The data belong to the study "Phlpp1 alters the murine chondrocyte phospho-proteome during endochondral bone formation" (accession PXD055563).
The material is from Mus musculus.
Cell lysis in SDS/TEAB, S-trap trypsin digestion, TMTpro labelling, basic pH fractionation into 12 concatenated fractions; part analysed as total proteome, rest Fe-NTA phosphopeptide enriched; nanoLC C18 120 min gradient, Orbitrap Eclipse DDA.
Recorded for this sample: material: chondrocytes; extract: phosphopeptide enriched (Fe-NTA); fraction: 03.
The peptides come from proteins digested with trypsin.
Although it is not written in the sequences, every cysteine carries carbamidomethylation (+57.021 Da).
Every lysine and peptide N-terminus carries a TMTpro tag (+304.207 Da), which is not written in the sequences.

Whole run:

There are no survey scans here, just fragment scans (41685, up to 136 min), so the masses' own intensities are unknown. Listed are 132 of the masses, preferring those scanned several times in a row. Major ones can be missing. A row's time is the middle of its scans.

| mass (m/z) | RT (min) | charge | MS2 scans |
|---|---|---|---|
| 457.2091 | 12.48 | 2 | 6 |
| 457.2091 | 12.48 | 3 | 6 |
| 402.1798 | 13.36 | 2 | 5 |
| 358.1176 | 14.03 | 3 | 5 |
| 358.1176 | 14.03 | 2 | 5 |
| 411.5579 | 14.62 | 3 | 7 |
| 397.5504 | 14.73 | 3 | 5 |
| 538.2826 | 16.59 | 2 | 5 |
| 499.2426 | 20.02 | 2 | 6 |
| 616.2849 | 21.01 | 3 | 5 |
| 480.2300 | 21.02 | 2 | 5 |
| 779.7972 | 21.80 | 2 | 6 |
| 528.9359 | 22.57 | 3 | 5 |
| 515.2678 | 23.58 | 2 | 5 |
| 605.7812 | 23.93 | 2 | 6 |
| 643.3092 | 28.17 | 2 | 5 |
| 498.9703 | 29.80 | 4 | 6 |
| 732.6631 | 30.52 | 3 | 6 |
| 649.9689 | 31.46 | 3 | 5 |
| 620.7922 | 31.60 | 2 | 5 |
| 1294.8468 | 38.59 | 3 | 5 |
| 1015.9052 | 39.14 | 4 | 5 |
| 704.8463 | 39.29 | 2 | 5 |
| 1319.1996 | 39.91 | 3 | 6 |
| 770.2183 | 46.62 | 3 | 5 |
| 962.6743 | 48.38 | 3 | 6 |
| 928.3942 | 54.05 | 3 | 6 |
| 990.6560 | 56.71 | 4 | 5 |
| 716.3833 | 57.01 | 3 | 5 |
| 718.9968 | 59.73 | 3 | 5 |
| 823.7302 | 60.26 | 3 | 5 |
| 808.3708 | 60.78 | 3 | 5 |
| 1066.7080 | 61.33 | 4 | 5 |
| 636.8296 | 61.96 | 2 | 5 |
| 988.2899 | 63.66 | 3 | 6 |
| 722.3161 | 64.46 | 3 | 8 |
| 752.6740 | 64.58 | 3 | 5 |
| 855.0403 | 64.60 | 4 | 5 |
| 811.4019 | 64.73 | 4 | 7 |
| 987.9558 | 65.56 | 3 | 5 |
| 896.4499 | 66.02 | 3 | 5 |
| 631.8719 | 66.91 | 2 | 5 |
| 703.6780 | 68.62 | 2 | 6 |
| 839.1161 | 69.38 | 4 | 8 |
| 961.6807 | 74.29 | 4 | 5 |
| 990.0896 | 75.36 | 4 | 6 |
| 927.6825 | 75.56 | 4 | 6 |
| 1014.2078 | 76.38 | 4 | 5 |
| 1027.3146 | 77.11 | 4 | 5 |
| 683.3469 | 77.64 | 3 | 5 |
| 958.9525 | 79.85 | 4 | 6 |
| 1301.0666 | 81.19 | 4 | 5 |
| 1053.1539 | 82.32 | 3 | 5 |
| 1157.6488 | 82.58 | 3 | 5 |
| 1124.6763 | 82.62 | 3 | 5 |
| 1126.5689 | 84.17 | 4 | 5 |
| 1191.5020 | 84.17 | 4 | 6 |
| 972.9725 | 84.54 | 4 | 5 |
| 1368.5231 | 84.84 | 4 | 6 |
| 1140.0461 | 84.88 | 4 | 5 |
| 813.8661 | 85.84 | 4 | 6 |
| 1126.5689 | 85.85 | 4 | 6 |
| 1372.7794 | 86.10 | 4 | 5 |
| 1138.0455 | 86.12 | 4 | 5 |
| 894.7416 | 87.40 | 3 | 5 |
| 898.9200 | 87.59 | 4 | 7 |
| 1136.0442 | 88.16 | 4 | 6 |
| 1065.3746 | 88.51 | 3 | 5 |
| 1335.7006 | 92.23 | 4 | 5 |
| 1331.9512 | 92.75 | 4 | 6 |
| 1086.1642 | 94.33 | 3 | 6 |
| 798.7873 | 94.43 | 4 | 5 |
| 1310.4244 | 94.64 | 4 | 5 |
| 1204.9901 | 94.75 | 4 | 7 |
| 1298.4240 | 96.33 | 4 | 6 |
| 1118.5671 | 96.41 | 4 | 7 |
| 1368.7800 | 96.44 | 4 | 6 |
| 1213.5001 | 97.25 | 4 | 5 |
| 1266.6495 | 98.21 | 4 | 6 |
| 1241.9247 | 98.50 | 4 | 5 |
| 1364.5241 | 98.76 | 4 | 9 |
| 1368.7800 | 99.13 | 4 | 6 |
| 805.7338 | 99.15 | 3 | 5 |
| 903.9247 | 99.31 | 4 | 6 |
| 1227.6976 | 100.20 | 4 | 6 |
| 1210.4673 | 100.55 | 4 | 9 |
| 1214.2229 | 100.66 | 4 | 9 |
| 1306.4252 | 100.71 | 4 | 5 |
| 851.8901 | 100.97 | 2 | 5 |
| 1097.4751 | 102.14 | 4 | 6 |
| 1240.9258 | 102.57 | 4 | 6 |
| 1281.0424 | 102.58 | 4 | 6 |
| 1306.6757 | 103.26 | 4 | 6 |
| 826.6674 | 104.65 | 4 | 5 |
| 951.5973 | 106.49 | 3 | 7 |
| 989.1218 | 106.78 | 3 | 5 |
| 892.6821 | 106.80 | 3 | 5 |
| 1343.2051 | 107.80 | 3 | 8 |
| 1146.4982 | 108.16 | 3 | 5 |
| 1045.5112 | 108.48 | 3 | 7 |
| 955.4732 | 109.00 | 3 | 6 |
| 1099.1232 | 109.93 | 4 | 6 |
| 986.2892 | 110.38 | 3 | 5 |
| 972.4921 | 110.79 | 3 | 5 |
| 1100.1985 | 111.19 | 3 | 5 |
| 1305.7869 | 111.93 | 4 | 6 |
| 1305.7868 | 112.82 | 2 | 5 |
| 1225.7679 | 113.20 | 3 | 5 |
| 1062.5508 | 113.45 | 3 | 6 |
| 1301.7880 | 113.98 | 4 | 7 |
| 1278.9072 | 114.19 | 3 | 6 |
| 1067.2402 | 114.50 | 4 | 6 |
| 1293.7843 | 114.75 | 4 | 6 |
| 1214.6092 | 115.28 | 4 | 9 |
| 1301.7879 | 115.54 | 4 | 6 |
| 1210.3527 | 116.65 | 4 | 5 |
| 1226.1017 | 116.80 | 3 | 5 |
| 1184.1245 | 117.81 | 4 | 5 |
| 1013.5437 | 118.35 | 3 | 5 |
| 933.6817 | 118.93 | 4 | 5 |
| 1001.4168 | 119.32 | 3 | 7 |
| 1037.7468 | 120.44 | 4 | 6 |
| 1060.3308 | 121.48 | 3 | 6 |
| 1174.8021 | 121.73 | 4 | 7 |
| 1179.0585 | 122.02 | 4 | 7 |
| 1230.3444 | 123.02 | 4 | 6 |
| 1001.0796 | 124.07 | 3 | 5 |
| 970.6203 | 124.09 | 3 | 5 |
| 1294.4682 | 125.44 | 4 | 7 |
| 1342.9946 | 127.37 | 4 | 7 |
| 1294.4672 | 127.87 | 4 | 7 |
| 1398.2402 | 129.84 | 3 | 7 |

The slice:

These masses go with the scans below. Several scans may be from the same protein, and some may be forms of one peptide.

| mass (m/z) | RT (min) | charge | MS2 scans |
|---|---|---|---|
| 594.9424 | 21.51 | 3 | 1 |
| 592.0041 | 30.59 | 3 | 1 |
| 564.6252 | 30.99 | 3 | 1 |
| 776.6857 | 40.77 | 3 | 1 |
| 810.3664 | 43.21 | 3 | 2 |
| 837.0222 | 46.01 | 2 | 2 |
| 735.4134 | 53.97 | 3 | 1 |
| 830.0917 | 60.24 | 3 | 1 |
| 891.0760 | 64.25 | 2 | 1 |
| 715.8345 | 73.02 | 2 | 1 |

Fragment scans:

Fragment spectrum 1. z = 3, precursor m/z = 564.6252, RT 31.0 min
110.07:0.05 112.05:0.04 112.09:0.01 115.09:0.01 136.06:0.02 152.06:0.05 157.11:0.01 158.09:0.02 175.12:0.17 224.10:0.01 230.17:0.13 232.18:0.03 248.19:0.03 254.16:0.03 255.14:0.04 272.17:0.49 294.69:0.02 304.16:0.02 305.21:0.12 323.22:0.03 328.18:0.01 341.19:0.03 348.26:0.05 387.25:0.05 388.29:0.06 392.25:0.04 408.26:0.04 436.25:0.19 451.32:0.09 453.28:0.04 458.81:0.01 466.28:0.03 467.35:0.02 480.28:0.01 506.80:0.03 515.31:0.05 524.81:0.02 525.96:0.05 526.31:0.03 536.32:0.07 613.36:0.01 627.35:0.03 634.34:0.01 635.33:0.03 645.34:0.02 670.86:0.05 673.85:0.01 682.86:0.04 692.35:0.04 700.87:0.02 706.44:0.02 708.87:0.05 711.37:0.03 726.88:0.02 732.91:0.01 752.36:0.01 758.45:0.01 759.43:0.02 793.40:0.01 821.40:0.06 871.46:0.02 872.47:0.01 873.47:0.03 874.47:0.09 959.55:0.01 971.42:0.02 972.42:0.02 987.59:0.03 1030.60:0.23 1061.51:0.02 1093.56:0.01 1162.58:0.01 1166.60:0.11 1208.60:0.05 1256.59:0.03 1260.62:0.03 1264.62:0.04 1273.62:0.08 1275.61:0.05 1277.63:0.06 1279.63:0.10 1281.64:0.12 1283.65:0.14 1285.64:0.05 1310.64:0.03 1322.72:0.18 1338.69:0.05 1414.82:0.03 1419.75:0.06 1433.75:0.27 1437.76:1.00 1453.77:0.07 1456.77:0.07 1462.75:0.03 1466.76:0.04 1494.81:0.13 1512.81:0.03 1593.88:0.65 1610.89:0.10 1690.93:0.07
Peak annotations: 112.09 = imm. R-NH3, 157.11 = y1-H2O, 158.09 = y1-NH3, 175.12 = y1, 254.16 = y2-H2O, 255.14 = y2-NH3, 272.17 = y2, 305.21 = intact tag, 341.19 = y3-H3PO4, 387.25 = y4-H3PO4^2, 392.25 = b1, 480.28 = y6-H3PO4^2, 627.35 = b7^2, 635.33 = b4, 692.35 = b5, 793.40 = a6, 821.40 = b6, 959.55 = y6-H3PO4, 1030.60 = y7-H3PO4, 1322.72 = b8-H3PO4
Top hit: SGDAGEKS[+79.9663]PR
Probability correct: 0.99
Source protein: Nucleolar RNA helicase 2 (Ddx21, Q9JIK5)

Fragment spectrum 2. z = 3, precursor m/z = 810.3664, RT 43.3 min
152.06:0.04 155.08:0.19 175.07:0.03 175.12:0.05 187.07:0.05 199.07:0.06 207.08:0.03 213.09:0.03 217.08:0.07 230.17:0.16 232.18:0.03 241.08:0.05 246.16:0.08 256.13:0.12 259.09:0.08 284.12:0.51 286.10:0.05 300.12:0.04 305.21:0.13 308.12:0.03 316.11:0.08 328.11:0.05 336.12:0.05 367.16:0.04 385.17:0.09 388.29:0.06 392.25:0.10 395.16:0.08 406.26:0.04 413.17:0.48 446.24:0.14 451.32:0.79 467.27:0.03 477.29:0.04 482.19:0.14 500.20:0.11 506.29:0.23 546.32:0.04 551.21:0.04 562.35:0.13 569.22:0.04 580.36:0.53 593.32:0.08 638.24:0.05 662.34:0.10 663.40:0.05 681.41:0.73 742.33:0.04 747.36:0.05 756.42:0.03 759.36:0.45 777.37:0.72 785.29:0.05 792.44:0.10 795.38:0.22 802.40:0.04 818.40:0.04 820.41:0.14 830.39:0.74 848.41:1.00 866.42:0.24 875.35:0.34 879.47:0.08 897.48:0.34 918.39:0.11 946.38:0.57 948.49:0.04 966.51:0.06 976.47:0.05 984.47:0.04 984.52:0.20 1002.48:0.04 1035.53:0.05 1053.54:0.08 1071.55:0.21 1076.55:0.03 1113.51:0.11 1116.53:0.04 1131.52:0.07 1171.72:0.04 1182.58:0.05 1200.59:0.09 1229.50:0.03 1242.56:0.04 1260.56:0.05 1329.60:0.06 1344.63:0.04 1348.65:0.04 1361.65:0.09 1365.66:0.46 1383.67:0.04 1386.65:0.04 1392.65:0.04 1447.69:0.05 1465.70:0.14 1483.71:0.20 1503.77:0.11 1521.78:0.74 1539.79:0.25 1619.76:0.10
Peak annotations: 155.08 = PG internal, 175.07 = SS internal, 187.07 = DA internal, 199.07 = ES-H2O internal, 217.08 = ES internal, 241.08 = EE-H2O internal, 259.09 = EE internal, 284.12 = DAP internal, 305.21 = intact tag, 316.11 = GEE internal, 392.25 = b1, 413.17 = PGEE internal, 451.32 = y1, 500.20 = PGEES internal, 506.29 = b2, 562.35 = y2-H2O, 580.36 = y2, 593.32 = b3, 662.34 = b4-H3PO4, 663.40 = y3-H2O, 681.41 = y3, 777.37 = b5-H3PO4, 792.44 = y4-H2O, 848.41 = b6-H3PO4, 875.35 = b5, 879.47 = y5-H2O, 897.48 = y5, 918.39 = a6, 946.38 = b6, 966.51 = y6-H2O, 984.52 = y6, 1002.48 = b8-H3PO4, 1053.54 = y7-H2O, 1071.55 = y7, 1131.52 = b9-H3PO4, 1182.58 = y8-H2O, 1200.59 = y8, 1229.50 = b9, 1260.56 = b10-H3PO4, 1386.65 = y10, 1465.70 = y11-H2O, 1483.71 = y11
Top hit: SNSS[+79.9663]DAPGEESSSETEK
Probability correct: 0.95
Source protein: Nucleolar RNA helicase 2 (Ddx21, Q9JIK5)

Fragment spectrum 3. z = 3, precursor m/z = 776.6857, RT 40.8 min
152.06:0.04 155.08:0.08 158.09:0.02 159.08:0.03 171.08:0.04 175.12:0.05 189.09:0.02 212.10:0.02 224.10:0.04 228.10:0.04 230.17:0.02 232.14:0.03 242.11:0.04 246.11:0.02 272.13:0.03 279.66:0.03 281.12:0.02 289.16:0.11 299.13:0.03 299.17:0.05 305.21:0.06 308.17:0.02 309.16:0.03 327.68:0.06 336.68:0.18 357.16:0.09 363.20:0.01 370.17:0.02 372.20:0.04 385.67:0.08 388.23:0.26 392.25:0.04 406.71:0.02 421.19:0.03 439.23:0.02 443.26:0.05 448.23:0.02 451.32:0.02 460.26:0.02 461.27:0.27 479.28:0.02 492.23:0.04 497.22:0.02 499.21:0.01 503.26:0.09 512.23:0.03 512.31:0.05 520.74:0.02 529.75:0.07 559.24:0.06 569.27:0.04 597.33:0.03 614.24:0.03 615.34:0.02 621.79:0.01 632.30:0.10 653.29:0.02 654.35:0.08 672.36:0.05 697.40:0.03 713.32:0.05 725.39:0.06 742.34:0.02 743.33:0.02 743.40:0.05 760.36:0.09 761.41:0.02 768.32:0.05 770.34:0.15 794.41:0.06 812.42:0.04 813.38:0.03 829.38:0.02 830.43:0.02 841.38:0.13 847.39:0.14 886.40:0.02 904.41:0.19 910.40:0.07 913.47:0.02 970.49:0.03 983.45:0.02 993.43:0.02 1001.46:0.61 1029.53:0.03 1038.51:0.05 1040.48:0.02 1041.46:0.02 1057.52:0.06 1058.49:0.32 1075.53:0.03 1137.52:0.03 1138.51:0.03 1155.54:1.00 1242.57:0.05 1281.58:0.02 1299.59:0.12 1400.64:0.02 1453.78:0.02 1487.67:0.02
Peak annotations: 155.08 = PG internal, 158.09 = y1-NH3, 159.08 = AS internal, 171.08 = ST-H2O internal, 175.12 = y1, 189.09 = ST internal, 212.10 = PGG internal, 224.10 = GSP-H2O internal, 228.10 = STG-H2O internal, 232.14 = y2, 242.11 = GSP internal, 246.11 = STG internal, 272.13 = y3-NH3, 289.16 = y3, 299.13 = GSPG internal, 305.21 = intact tag, 309.16 = PGPG internal, 370.17 = PGSQ internal, 388.23 = y4, 392.25 = b1, 461.27 = b2-H3PO4, 492.23 = y10-H2O^2, 499.21 = PGSQE internal, 503.26 = y5, 520.74 = y11-H2O^2, 529.75 = y11^2, 559.24 = b2, 569.27 = y12-H2O^2, 614.24 = PGSQED internal, 615.34 = b4-H3PO4, 621.79 = y13^2, 632.30 = y6, 672.36 = b5-H3PO4, 713.32 = b4, 742.34 = y7-H2O, 743.33 = y7-NH3, 743.40 = b6-H3PO4, 760.36 = y7, 770.34 = b5, 813.38 = a6, 829.38 = y8-H2O, 830.43 = b7-H3PO4, 841.38 = b6, 847.39 = y8, 886.40 = y9-H2O, 904.41 = y9, 910.40 = b7-H2O, 983.45 = y10-H2O, 1001.46 = y10, 1040.48 = y11-H2O, 1041.46 = y11-NH3, 1058.49 = y11, 1075.53 = b10-H3PO4, 1137.52 = y12-H2O, 1138.51 = y12-NH3, 1155.54 = y12, 1242.57 = y13, 1281.58 = y14-H2O, 1299.59 = y14, 1400.64 = y15, 1487.67 = y16
Top hit: SS[+79.9663]PGGASTGSPGPGSQEDVGGR
Probability correct: 0.98
Source protein: Microtubule cross-linking factor 1 (Mtcl1, Q3UHU5)

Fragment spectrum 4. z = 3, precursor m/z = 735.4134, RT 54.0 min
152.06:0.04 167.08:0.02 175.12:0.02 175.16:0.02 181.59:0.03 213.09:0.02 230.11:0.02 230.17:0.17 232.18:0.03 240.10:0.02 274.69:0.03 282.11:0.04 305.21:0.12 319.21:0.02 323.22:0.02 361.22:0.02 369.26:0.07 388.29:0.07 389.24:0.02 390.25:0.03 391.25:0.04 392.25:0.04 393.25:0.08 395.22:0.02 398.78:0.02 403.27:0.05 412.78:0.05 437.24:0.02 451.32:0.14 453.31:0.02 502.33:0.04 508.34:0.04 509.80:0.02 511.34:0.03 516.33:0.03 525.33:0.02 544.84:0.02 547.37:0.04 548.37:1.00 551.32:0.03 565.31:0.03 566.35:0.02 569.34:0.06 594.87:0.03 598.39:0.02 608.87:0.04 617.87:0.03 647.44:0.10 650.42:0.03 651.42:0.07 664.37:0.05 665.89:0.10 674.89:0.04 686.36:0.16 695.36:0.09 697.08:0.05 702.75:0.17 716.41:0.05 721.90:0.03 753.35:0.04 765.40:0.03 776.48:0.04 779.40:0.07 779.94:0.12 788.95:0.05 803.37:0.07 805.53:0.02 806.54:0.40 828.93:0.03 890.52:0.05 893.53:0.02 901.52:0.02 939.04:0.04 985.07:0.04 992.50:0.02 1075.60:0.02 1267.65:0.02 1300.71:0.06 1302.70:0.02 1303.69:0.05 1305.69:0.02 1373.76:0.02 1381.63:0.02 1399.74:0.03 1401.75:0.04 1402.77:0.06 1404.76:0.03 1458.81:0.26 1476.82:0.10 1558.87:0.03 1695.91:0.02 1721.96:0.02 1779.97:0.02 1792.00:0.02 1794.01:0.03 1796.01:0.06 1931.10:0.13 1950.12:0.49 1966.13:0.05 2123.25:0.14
Peak annotations: 274.69 = y2^2, 305.21 = intact tag, 369.26 = b1^2, 451.32 = y1, 509.80 = y6^2, 516.33 = b4-H3PO4^2, 544.84 = b5-H3PO4^2, 548.37 = y2, 565.31 = b4^2, 608.87 = b6-H3PO4^2, 647.44 = y3, 665.89 = b7-H3PO4^2, 702.75 = precursor-H3PO4^3, 776.48 = y4, 779.40 = b8^2, 779.94 = b9-H3PO4^2, 806.54 = b2-H3PO4, 828.93 = b9^2, 890.52 = y5, 1075.60 = y7, 1300.71 = y9, 1558.87 = b9-H3PO4
Top hit: KS[+79.9663]PQGQNEVPK
Probability correct: 0.99
Source protein: pre-rRNA 2'-O-ribose RNA methyltransferase FTSJ3 (Ftsj3, Q9DBE9)

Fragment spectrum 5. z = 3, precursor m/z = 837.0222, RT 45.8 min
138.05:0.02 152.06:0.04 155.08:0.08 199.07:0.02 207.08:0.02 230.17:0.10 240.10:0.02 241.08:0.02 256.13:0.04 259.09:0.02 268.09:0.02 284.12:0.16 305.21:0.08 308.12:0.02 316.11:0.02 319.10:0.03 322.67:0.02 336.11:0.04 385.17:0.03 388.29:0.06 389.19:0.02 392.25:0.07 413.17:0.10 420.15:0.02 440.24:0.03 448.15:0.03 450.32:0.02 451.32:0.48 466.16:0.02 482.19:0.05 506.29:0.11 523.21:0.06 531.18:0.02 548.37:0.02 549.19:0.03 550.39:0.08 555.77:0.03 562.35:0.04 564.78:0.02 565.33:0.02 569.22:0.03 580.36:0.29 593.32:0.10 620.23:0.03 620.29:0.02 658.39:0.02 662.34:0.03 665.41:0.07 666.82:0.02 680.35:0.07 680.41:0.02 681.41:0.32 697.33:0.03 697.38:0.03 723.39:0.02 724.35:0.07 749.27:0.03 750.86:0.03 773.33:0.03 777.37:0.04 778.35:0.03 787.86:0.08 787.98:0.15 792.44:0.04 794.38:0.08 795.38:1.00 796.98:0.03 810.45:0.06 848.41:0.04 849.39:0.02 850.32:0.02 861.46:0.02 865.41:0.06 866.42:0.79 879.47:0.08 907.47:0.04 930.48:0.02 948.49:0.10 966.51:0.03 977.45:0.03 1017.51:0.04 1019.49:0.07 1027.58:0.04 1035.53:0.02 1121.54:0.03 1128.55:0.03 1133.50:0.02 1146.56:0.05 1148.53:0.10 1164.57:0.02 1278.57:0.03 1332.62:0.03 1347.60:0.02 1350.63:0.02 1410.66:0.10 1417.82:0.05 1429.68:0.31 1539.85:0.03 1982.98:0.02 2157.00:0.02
Compared with scan 2, the neutral mass is about 79.97 Da heavier. Shared peaks include that scan's b1, b2, b3, y1, y2 and y3. Shifted by that mass: that scan's y5 to 977.45.
Peak annotations: 155.08 = PG internal, 241.08 = EE-H2O internal, 259.09 = EE internal, 284.12 = DAP internal, 305.21 = intact tag, 316.11 = GEE internal, 392.25 = b1, 413.17 = PGEE internal, 440.24 = y5-H3PO4^2, 451.32 = y1, 506.29 = b2, 562.35 = y2-H2O, 565.33 = a3, 580.36 = y2, 593.32 = b3, 662.34 = b4-H2O, 680.35 = b4, 681.41 = y3, 773.33 = y11-H3PO4^2, 777.37 = b5-H2O, 778.35 = b5-NH3, 792.44 = y4-H2O, 795.38 = b5, 810.45 = y4, 848.41 = b6-H2O, 849.39 = b6-NH3, 866.42 = b6, 879.47 = y5-H3PO4, 966.51 = y6-H3PO4, 977.45 = y5, 1133.50 = y7-H3PO4, 1278.57 = b10, 1347.60 = b11-H3PO4
Top hit: SNSSDAPGEES[+79.9663]SS[+79.9663]ETEK
Probability correct: 0.90
Other contenders: SNSSDAPGEESS[+79.9663]S[+79.9663]ETEK (0.05)
Source protein: Nucleolar RNA helicase 2 (Ddx21, Q9JIK5)

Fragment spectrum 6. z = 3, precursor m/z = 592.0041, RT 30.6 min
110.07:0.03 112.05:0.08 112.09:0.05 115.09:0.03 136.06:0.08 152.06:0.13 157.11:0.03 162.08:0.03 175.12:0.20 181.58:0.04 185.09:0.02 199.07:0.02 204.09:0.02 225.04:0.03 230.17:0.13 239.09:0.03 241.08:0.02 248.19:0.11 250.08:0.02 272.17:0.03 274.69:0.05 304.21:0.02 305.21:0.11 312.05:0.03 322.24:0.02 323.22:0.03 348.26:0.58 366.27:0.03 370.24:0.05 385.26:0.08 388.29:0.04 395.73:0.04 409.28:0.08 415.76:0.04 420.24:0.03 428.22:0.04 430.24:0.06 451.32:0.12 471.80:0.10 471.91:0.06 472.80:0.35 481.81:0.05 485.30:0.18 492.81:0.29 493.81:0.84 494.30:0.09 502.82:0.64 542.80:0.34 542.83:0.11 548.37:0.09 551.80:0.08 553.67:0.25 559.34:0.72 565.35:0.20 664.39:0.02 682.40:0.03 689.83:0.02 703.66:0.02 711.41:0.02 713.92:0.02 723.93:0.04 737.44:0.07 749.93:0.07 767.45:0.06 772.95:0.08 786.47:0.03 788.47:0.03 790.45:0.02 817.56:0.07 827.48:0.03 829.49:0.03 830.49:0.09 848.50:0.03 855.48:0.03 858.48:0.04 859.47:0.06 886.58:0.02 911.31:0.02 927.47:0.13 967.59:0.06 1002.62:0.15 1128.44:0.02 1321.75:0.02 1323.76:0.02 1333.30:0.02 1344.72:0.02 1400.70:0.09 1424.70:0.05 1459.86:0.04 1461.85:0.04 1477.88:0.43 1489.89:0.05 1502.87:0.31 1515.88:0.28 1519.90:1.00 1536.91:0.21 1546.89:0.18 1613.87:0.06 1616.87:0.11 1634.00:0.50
Peak annotations: 112.09 = imm. R-NH3, 157.11 = y1-H2O, 175.12 = y1, 304.21 = y2^2, 305.21 = intact tag, 395.73 = b4^2, 409.28 = y4^2, 430.24 = b5-H3PO4^2, 559.34 = precursor-H3PO4^3, 790.45 = b4, 817.56 = y4, 859.47 = b5-H3PO4, 886.58 = y5-H3PO4
Top hit: NQSRS[+79.9663]PIKR
Probability correct: 0.45
Source protein: Rap1 GTPase-activating protein 2 (Rap1gap2, Q5SVL6), if the peptide is right

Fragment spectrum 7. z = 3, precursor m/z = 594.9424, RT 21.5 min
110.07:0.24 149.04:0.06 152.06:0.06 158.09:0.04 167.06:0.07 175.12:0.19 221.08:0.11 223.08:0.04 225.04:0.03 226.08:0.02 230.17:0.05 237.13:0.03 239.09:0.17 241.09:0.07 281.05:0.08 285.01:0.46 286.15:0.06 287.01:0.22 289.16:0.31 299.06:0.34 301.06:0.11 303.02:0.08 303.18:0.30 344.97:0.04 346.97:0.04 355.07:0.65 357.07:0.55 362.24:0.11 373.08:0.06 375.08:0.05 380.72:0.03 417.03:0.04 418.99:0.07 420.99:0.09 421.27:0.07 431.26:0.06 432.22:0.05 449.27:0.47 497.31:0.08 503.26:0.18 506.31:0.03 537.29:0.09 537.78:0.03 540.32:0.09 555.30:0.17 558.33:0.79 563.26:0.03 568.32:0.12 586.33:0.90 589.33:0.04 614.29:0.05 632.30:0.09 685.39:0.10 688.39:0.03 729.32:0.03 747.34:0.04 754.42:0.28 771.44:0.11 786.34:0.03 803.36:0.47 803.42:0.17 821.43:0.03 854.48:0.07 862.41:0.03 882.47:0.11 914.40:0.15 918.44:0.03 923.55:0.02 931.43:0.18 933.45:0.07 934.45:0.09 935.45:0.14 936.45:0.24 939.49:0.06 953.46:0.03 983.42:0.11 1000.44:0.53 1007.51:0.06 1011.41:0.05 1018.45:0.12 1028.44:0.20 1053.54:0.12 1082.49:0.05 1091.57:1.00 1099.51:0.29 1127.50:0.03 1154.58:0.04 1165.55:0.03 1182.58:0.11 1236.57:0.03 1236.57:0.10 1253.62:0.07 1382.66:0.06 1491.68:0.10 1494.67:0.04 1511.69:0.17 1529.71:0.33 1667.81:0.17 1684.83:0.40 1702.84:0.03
Peak annotations: 110.07 = imm. H, 158.09 = y1-NH3, 175.12 = y1, 237.13 = HV internal, 286.15 = y2-NH3, 303.18 = y2, 362.24 = b1, 421.27 = a2, 431.26 = b2-H2O, 432.22 = y3, 449.27 = b2, 503.26 = y4, 558.33 = a3, 568.32 = b3-H2O, 586.33 = b3, 614.29 = y5-H2O, 632.30 = y5, 685.39 = b4, 729.32 = y6-NH3, 754.42 = b5-H3PO4, 786.34 = y7-NH3, 803.36 = y7, 882.47 = b6-H3PO4, 914.40 = y8-NH3, 931.43 = y8, 939.49 = b7-H3PO4, 1000.44 = y9-H3PO4, 1053.54 = b8-H3PO4, 1099.51 = y10-H3PO4, 1182.58 = b9-H3PO4, 1236.57 = y11-H3PO4, 1253.62 = b10-H3PO4, 1382.66 = b11-H3PO4
Top hit: GSHVS[+79.9663]QGNEAEQR
Probability correct: 0.99
Source protein: BRCA1-A complex subunit RAP80 (Uimc1, Q5U5Q9)

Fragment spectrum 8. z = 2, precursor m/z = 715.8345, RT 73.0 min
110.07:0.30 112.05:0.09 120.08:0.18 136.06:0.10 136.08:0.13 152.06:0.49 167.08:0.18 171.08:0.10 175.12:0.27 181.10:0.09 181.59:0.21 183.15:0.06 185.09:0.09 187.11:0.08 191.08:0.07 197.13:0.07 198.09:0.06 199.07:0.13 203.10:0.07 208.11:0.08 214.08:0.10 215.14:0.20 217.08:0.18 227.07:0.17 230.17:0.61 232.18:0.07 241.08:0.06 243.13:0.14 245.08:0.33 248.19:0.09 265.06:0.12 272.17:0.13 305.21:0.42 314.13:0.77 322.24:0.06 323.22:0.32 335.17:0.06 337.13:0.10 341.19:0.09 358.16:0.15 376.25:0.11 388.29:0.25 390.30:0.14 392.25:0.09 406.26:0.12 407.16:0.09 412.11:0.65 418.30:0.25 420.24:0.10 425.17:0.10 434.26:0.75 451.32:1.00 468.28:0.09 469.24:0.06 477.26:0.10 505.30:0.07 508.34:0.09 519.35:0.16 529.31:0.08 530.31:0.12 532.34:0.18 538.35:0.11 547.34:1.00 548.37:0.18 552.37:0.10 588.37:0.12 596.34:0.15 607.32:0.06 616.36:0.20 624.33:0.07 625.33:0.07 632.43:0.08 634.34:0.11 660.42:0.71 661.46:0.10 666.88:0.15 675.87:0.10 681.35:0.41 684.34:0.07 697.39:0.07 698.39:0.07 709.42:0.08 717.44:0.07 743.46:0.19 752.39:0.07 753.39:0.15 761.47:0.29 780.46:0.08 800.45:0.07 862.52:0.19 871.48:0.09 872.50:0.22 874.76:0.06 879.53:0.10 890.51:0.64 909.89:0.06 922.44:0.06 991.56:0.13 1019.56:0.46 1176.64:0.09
Peak annotations: 217.08 = y2-H3PO4, 305.21 = intact tag, 314.13 = y3-H3PO4, 406.26 = a1, 412.11 = y3, 434.26 = b1, 519.35 = a2, 547.34 = b2, 632.43 = a3, 660.42 = b3, 743.46 = b4-H2O, 761.47 = b4, 862.52 = a5, 872.50 = b5-H2O, 890.51 = b5, 991.56 = a6, 1019.56 = b6
Top hit: EIITEEPS[+79.9663]E
Probability correct: 0.99
Source protein: Nucleolar RNA helicase 2 (Ddx21, Q9JIK5)

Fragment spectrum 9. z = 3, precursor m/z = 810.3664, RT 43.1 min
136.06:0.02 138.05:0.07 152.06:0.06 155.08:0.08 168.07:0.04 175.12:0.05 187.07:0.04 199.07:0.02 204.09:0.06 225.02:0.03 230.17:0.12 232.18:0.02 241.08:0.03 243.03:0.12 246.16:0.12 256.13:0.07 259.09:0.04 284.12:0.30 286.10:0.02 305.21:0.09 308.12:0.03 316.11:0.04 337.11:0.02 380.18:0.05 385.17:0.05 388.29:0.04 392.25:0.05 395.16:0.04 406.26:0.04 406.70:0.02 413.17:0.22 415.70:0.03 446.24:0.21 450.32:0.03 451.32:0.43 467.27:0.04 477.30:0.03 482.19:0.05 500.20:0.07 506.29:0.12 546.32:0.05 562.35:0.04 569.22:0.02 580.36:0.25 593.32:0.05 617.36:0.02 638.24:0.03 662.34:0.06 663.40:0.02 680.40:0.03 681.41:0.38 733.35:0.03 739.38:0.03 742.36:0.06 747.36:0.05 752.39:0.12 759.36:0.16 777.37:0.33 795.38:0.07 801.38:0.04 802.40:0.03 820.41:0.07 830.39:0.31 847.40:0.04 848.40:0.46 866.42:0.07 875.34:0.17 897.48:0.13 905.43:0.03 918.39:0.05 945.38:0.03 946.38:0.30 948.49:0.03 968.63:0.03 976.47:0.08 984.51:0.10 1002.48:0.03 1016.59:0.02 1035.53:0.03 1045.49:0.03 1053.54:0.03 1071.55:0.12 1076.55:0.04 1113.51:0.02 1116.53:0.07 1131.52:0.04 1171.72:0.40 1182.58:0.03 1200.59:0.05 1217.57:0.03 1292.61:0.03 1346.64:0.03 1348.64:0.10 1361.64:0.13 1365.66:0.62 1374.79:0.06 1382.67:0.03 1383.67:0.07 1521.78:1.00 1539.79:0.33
The same precursor as scan 2 and at about the same time. Recurring here: scan 2's b6, y1, y2, y3, y5, y6, y7 and y8.
Peak annotations: 284.12 = DAP internal, 305.21 = intact tag, 316.11 = GEE internal, 392.25 = b1, 413.17 = PGEE internal, 451.32 = y1, 500.20 = PGEES internal, 506.29 = b2, 562.35 = y2-H2O, 580.36 = y2, 593.32 = b3, 662.34 = b4-H3PO4, 663.40 = y3-H2O, 681.41 = y3, 733.35 = y11-H2O^2, 742.36 = y11^2, 777.37 = b5-H3PO4, 848.40 = b6-H3PO4, 875.34 = b5, 897.48 = y5, 918.39 = a6, 946.38 = b6, 984.51 = y6, 1002.48 = b8-H3PO4, 1053.54 = y7-H2O, 1071.55 = y7, 1131.52 = b9-H3PO4, 1182.58 = y8-H2O, 1200.59 = y8
Top hit: SNSS[+79.9663]DAPGEESSSETEK
Probability correct: 0.95
Source protein: Nucleolar RNA helicase 2 (Ddx21, Q9JIK5)

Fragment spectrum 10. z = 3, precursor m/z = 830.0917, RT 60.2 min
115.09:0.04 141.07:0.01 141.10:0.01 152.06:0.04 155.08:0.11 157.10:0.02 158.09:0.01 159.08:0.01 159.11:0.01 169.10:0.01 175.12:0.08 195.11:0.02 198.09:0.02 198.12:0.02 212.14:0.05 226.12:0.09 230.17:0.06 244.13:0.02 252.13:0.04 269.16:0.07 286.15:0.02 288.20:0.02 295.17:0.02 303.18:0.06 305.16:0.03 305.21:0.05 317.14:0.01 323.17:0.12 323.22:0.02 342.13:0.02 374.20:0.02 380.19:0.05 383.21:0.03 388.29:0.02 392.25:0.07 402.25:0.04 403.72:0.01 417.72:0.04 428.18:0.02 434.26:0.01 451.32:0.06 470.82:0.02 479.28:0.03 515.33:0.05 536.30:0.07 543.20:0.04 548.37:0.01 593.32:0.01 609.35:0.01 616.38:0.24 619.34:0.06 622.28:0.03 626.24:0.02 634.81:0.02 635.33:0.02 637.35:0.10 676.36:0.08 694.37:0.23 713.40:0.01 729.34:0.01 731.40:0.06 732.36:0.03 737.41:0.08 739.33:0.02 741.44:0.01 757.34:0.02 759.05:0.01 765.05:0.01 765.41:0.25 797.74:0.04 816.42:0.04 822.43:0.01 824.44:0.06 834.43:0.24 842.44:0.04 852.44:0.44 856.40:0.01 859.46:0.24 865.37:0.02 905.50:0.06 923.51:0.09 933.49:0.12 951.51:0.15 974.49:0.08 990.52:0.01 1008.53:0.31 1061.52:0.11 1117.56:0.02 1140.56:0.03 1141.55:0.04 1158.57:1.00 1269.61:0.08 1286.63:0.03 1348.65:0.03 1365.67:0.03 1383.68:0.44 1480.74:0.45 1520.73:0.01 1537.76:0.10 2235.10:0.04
Peak annotations: 141.07 = GT-H2O internal, 155.08 = GP internal, 157.10 = VG internal, 158.09 = y1-NH3, 159.08 = GT internal, 175.12 = y1, 195.11 = PP internal, 198.12 = PQ-CO internal, 226.12 = PQ internal, 244.13 = SVG internal, 252.13 = GPP internal, 286.15 = y2-NH3, 303.18 = y2, 305.21 = intact tag, 317.14 = TGAS internal, 323.17 = PPQ internal, 380.19 = GPPQ internal, 392.25 = b1, 402.25 = y3, 428.18 = QPSD internal, 479.28 = b2, 515.33 = y4, 536.30 = b3, 543.20 = PSDQD internal, 609.35 = a4, 616.38 = y5, 619.34 = b4-H2O, 622.28 = PPQPSD internal, 634.81 = y11-H2O^2, 637.35 = b4, 676.36 = b5-H2O, 694.37 = b5, 713.40 = y6-H2O, 731.40 = y6, 732.36 = y13-NH3^2, 737.41 = a6, 765.41 = b6, 824.44 = a7, 834.43 = b7-H2O, 842.44 = y7-NH3, 852.44 = b7, 859.46 = y7, 923.51 = a8, 933.49 = b8-H2O, 951.51 = b8, 974.49 = y8, 990.52 = b9-H2O, 1008.53 = b9, 1061.52 = y9, 1140.56 = y10-H2O, 1141.55 = y10-NH3, 1158.57 = y10, 1269.61 = y11-NH3, 1286.63 = y11, 1365.67 = y12-H2O, 1383.68 = y12, 1480.74 = y13, 1520.73 = y14-NH3, 1537.76 = y14
Top hit: SSGTGASVGPPQPSDQDTLVQR
Probability correct: 0.99
Source protein: PDZ and LIM domain protein 5 (Pdlim5, Q8CI51)

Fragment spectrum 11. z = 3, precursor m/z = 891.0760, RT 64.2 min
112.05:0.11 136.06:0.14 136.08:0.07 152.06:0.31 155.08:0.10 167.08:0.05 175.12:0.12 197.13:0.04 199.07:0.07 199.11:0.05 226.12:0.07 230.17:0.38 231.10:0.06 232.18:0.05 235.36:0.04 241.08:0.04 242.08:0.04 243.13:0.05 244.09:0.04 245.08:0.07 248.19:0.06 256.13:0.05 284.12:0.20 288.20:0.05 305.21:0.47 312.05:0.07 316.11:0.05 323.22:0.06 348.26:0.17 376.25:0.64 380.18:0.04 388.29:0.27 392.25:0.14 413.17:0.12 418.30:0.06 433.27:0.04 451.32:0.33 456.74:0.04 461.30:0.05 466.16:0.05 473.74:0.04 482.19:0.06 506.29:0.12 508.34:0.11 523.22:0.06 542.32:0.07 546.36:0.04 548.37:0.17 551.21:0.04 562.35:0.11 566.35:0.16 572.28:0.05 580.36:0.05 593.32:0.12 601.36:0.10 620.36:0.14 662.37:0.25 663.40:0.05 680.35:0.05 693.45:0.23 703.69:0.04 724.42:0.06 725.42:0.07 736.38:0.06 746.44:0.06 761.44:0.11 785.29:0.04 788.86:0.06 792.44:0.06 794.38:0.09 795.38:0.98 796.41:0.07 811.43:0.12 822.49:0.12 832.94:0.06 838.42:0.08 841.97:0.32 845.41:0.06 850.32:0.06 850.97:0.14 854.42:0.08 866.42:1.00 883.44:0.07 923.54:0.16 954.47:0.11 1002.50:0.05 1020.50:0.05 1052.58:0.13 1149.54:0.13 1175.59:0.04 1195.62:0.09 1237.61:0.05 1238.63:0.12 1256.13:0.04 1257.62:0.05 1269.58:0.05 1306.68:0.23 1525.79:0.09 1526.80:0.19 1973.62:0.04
Peak annotations: 226.12 = APG internal, 243.13 = y2-H2O, 284.12 = DAP internal, 305.21 = intact tag, 316.11 = GEE internal, 392.25 = b1, 413.17 = PGEE internal, 506.29 = b2, 593.32 = b3, 663.40 = TEK internal, 680.35 = b4, 693.45 = y3, 792.44 = ETEK internal, 795.38 = b5, 822.49 = y4, 838.42 = a6, 854.42 = y13-H3PO4^2, 866.42 = b6, 923.54 = y5, 1020.50 = b8, 1052.58 = y6, 1149.54 = b9
Top hit: SNSSDAPGEES[+79.9663]SSETEKEI
Probability correct: 0.35
Other contenders: SNSSDAPGEESS[+79.9663]SETEKEI (0.35); SNSSDAPGEESSS[+79.9663]ETEKEI (0.30)
Source protein: Nucleolar RNA helicase 2 (Ddx21, Q9JIK5)

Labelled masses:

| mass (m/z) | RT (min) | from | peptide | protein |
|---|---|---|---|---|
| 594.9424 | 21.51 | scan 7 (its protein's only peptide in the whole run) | GSHVS[+79.9663]QGNEAEQR | Uimc1 (rests on one peptide) |
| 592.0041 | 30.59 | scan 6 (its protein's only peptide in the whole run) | NQSRS[+79.9663]PIKR (only a guess) | Rap1gap2, if the peptide is right (rests on one peptide) |
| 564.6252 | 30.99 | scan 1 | SGDAGEKS[+79.9663]PR | Ddx21 |
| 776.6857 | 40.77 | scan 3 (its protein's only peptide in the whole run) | SS[+79.9663]PGGASTGSPGPGSQEDVGGR | Mtcl1 (rests on one peptide) |
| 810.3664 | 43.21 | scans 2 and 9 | SNSS[+79.9663]DAPGEESSSETEK | Ddx21 |
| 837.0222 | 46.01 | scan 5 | SNSSDAPGEES[+79.9663]SS[+79.9663]ETEK (site uncertain) | Ddx21 |
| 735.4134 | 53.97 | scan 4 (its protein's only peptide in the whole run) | KS[+79.9663]PQGQNEVPK | Ftsj3 (rests on one peptide) |
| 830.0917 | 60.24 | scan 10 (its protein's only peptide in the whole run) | SSGTGASVGPPQPSDQDTLVQR | Pdlim5 (rests on one peptide) |
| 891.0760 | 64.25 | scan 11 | SNSSDAPGEES[+79.9663]SSETEKEI (site uncertain) | Ddx21 |
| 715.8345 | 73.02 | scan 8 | EIITEEPS[+79.9663]E | Ddx21 |

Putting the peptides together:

- Scans 1, 2, 5, 8, 9 and 11: 4 peptides of Nucleolar RNA helicase 2 (Ddx21, Q9JIK5). These scans cover residues 111-119, 211-220 and 233-251 of its 851 residues.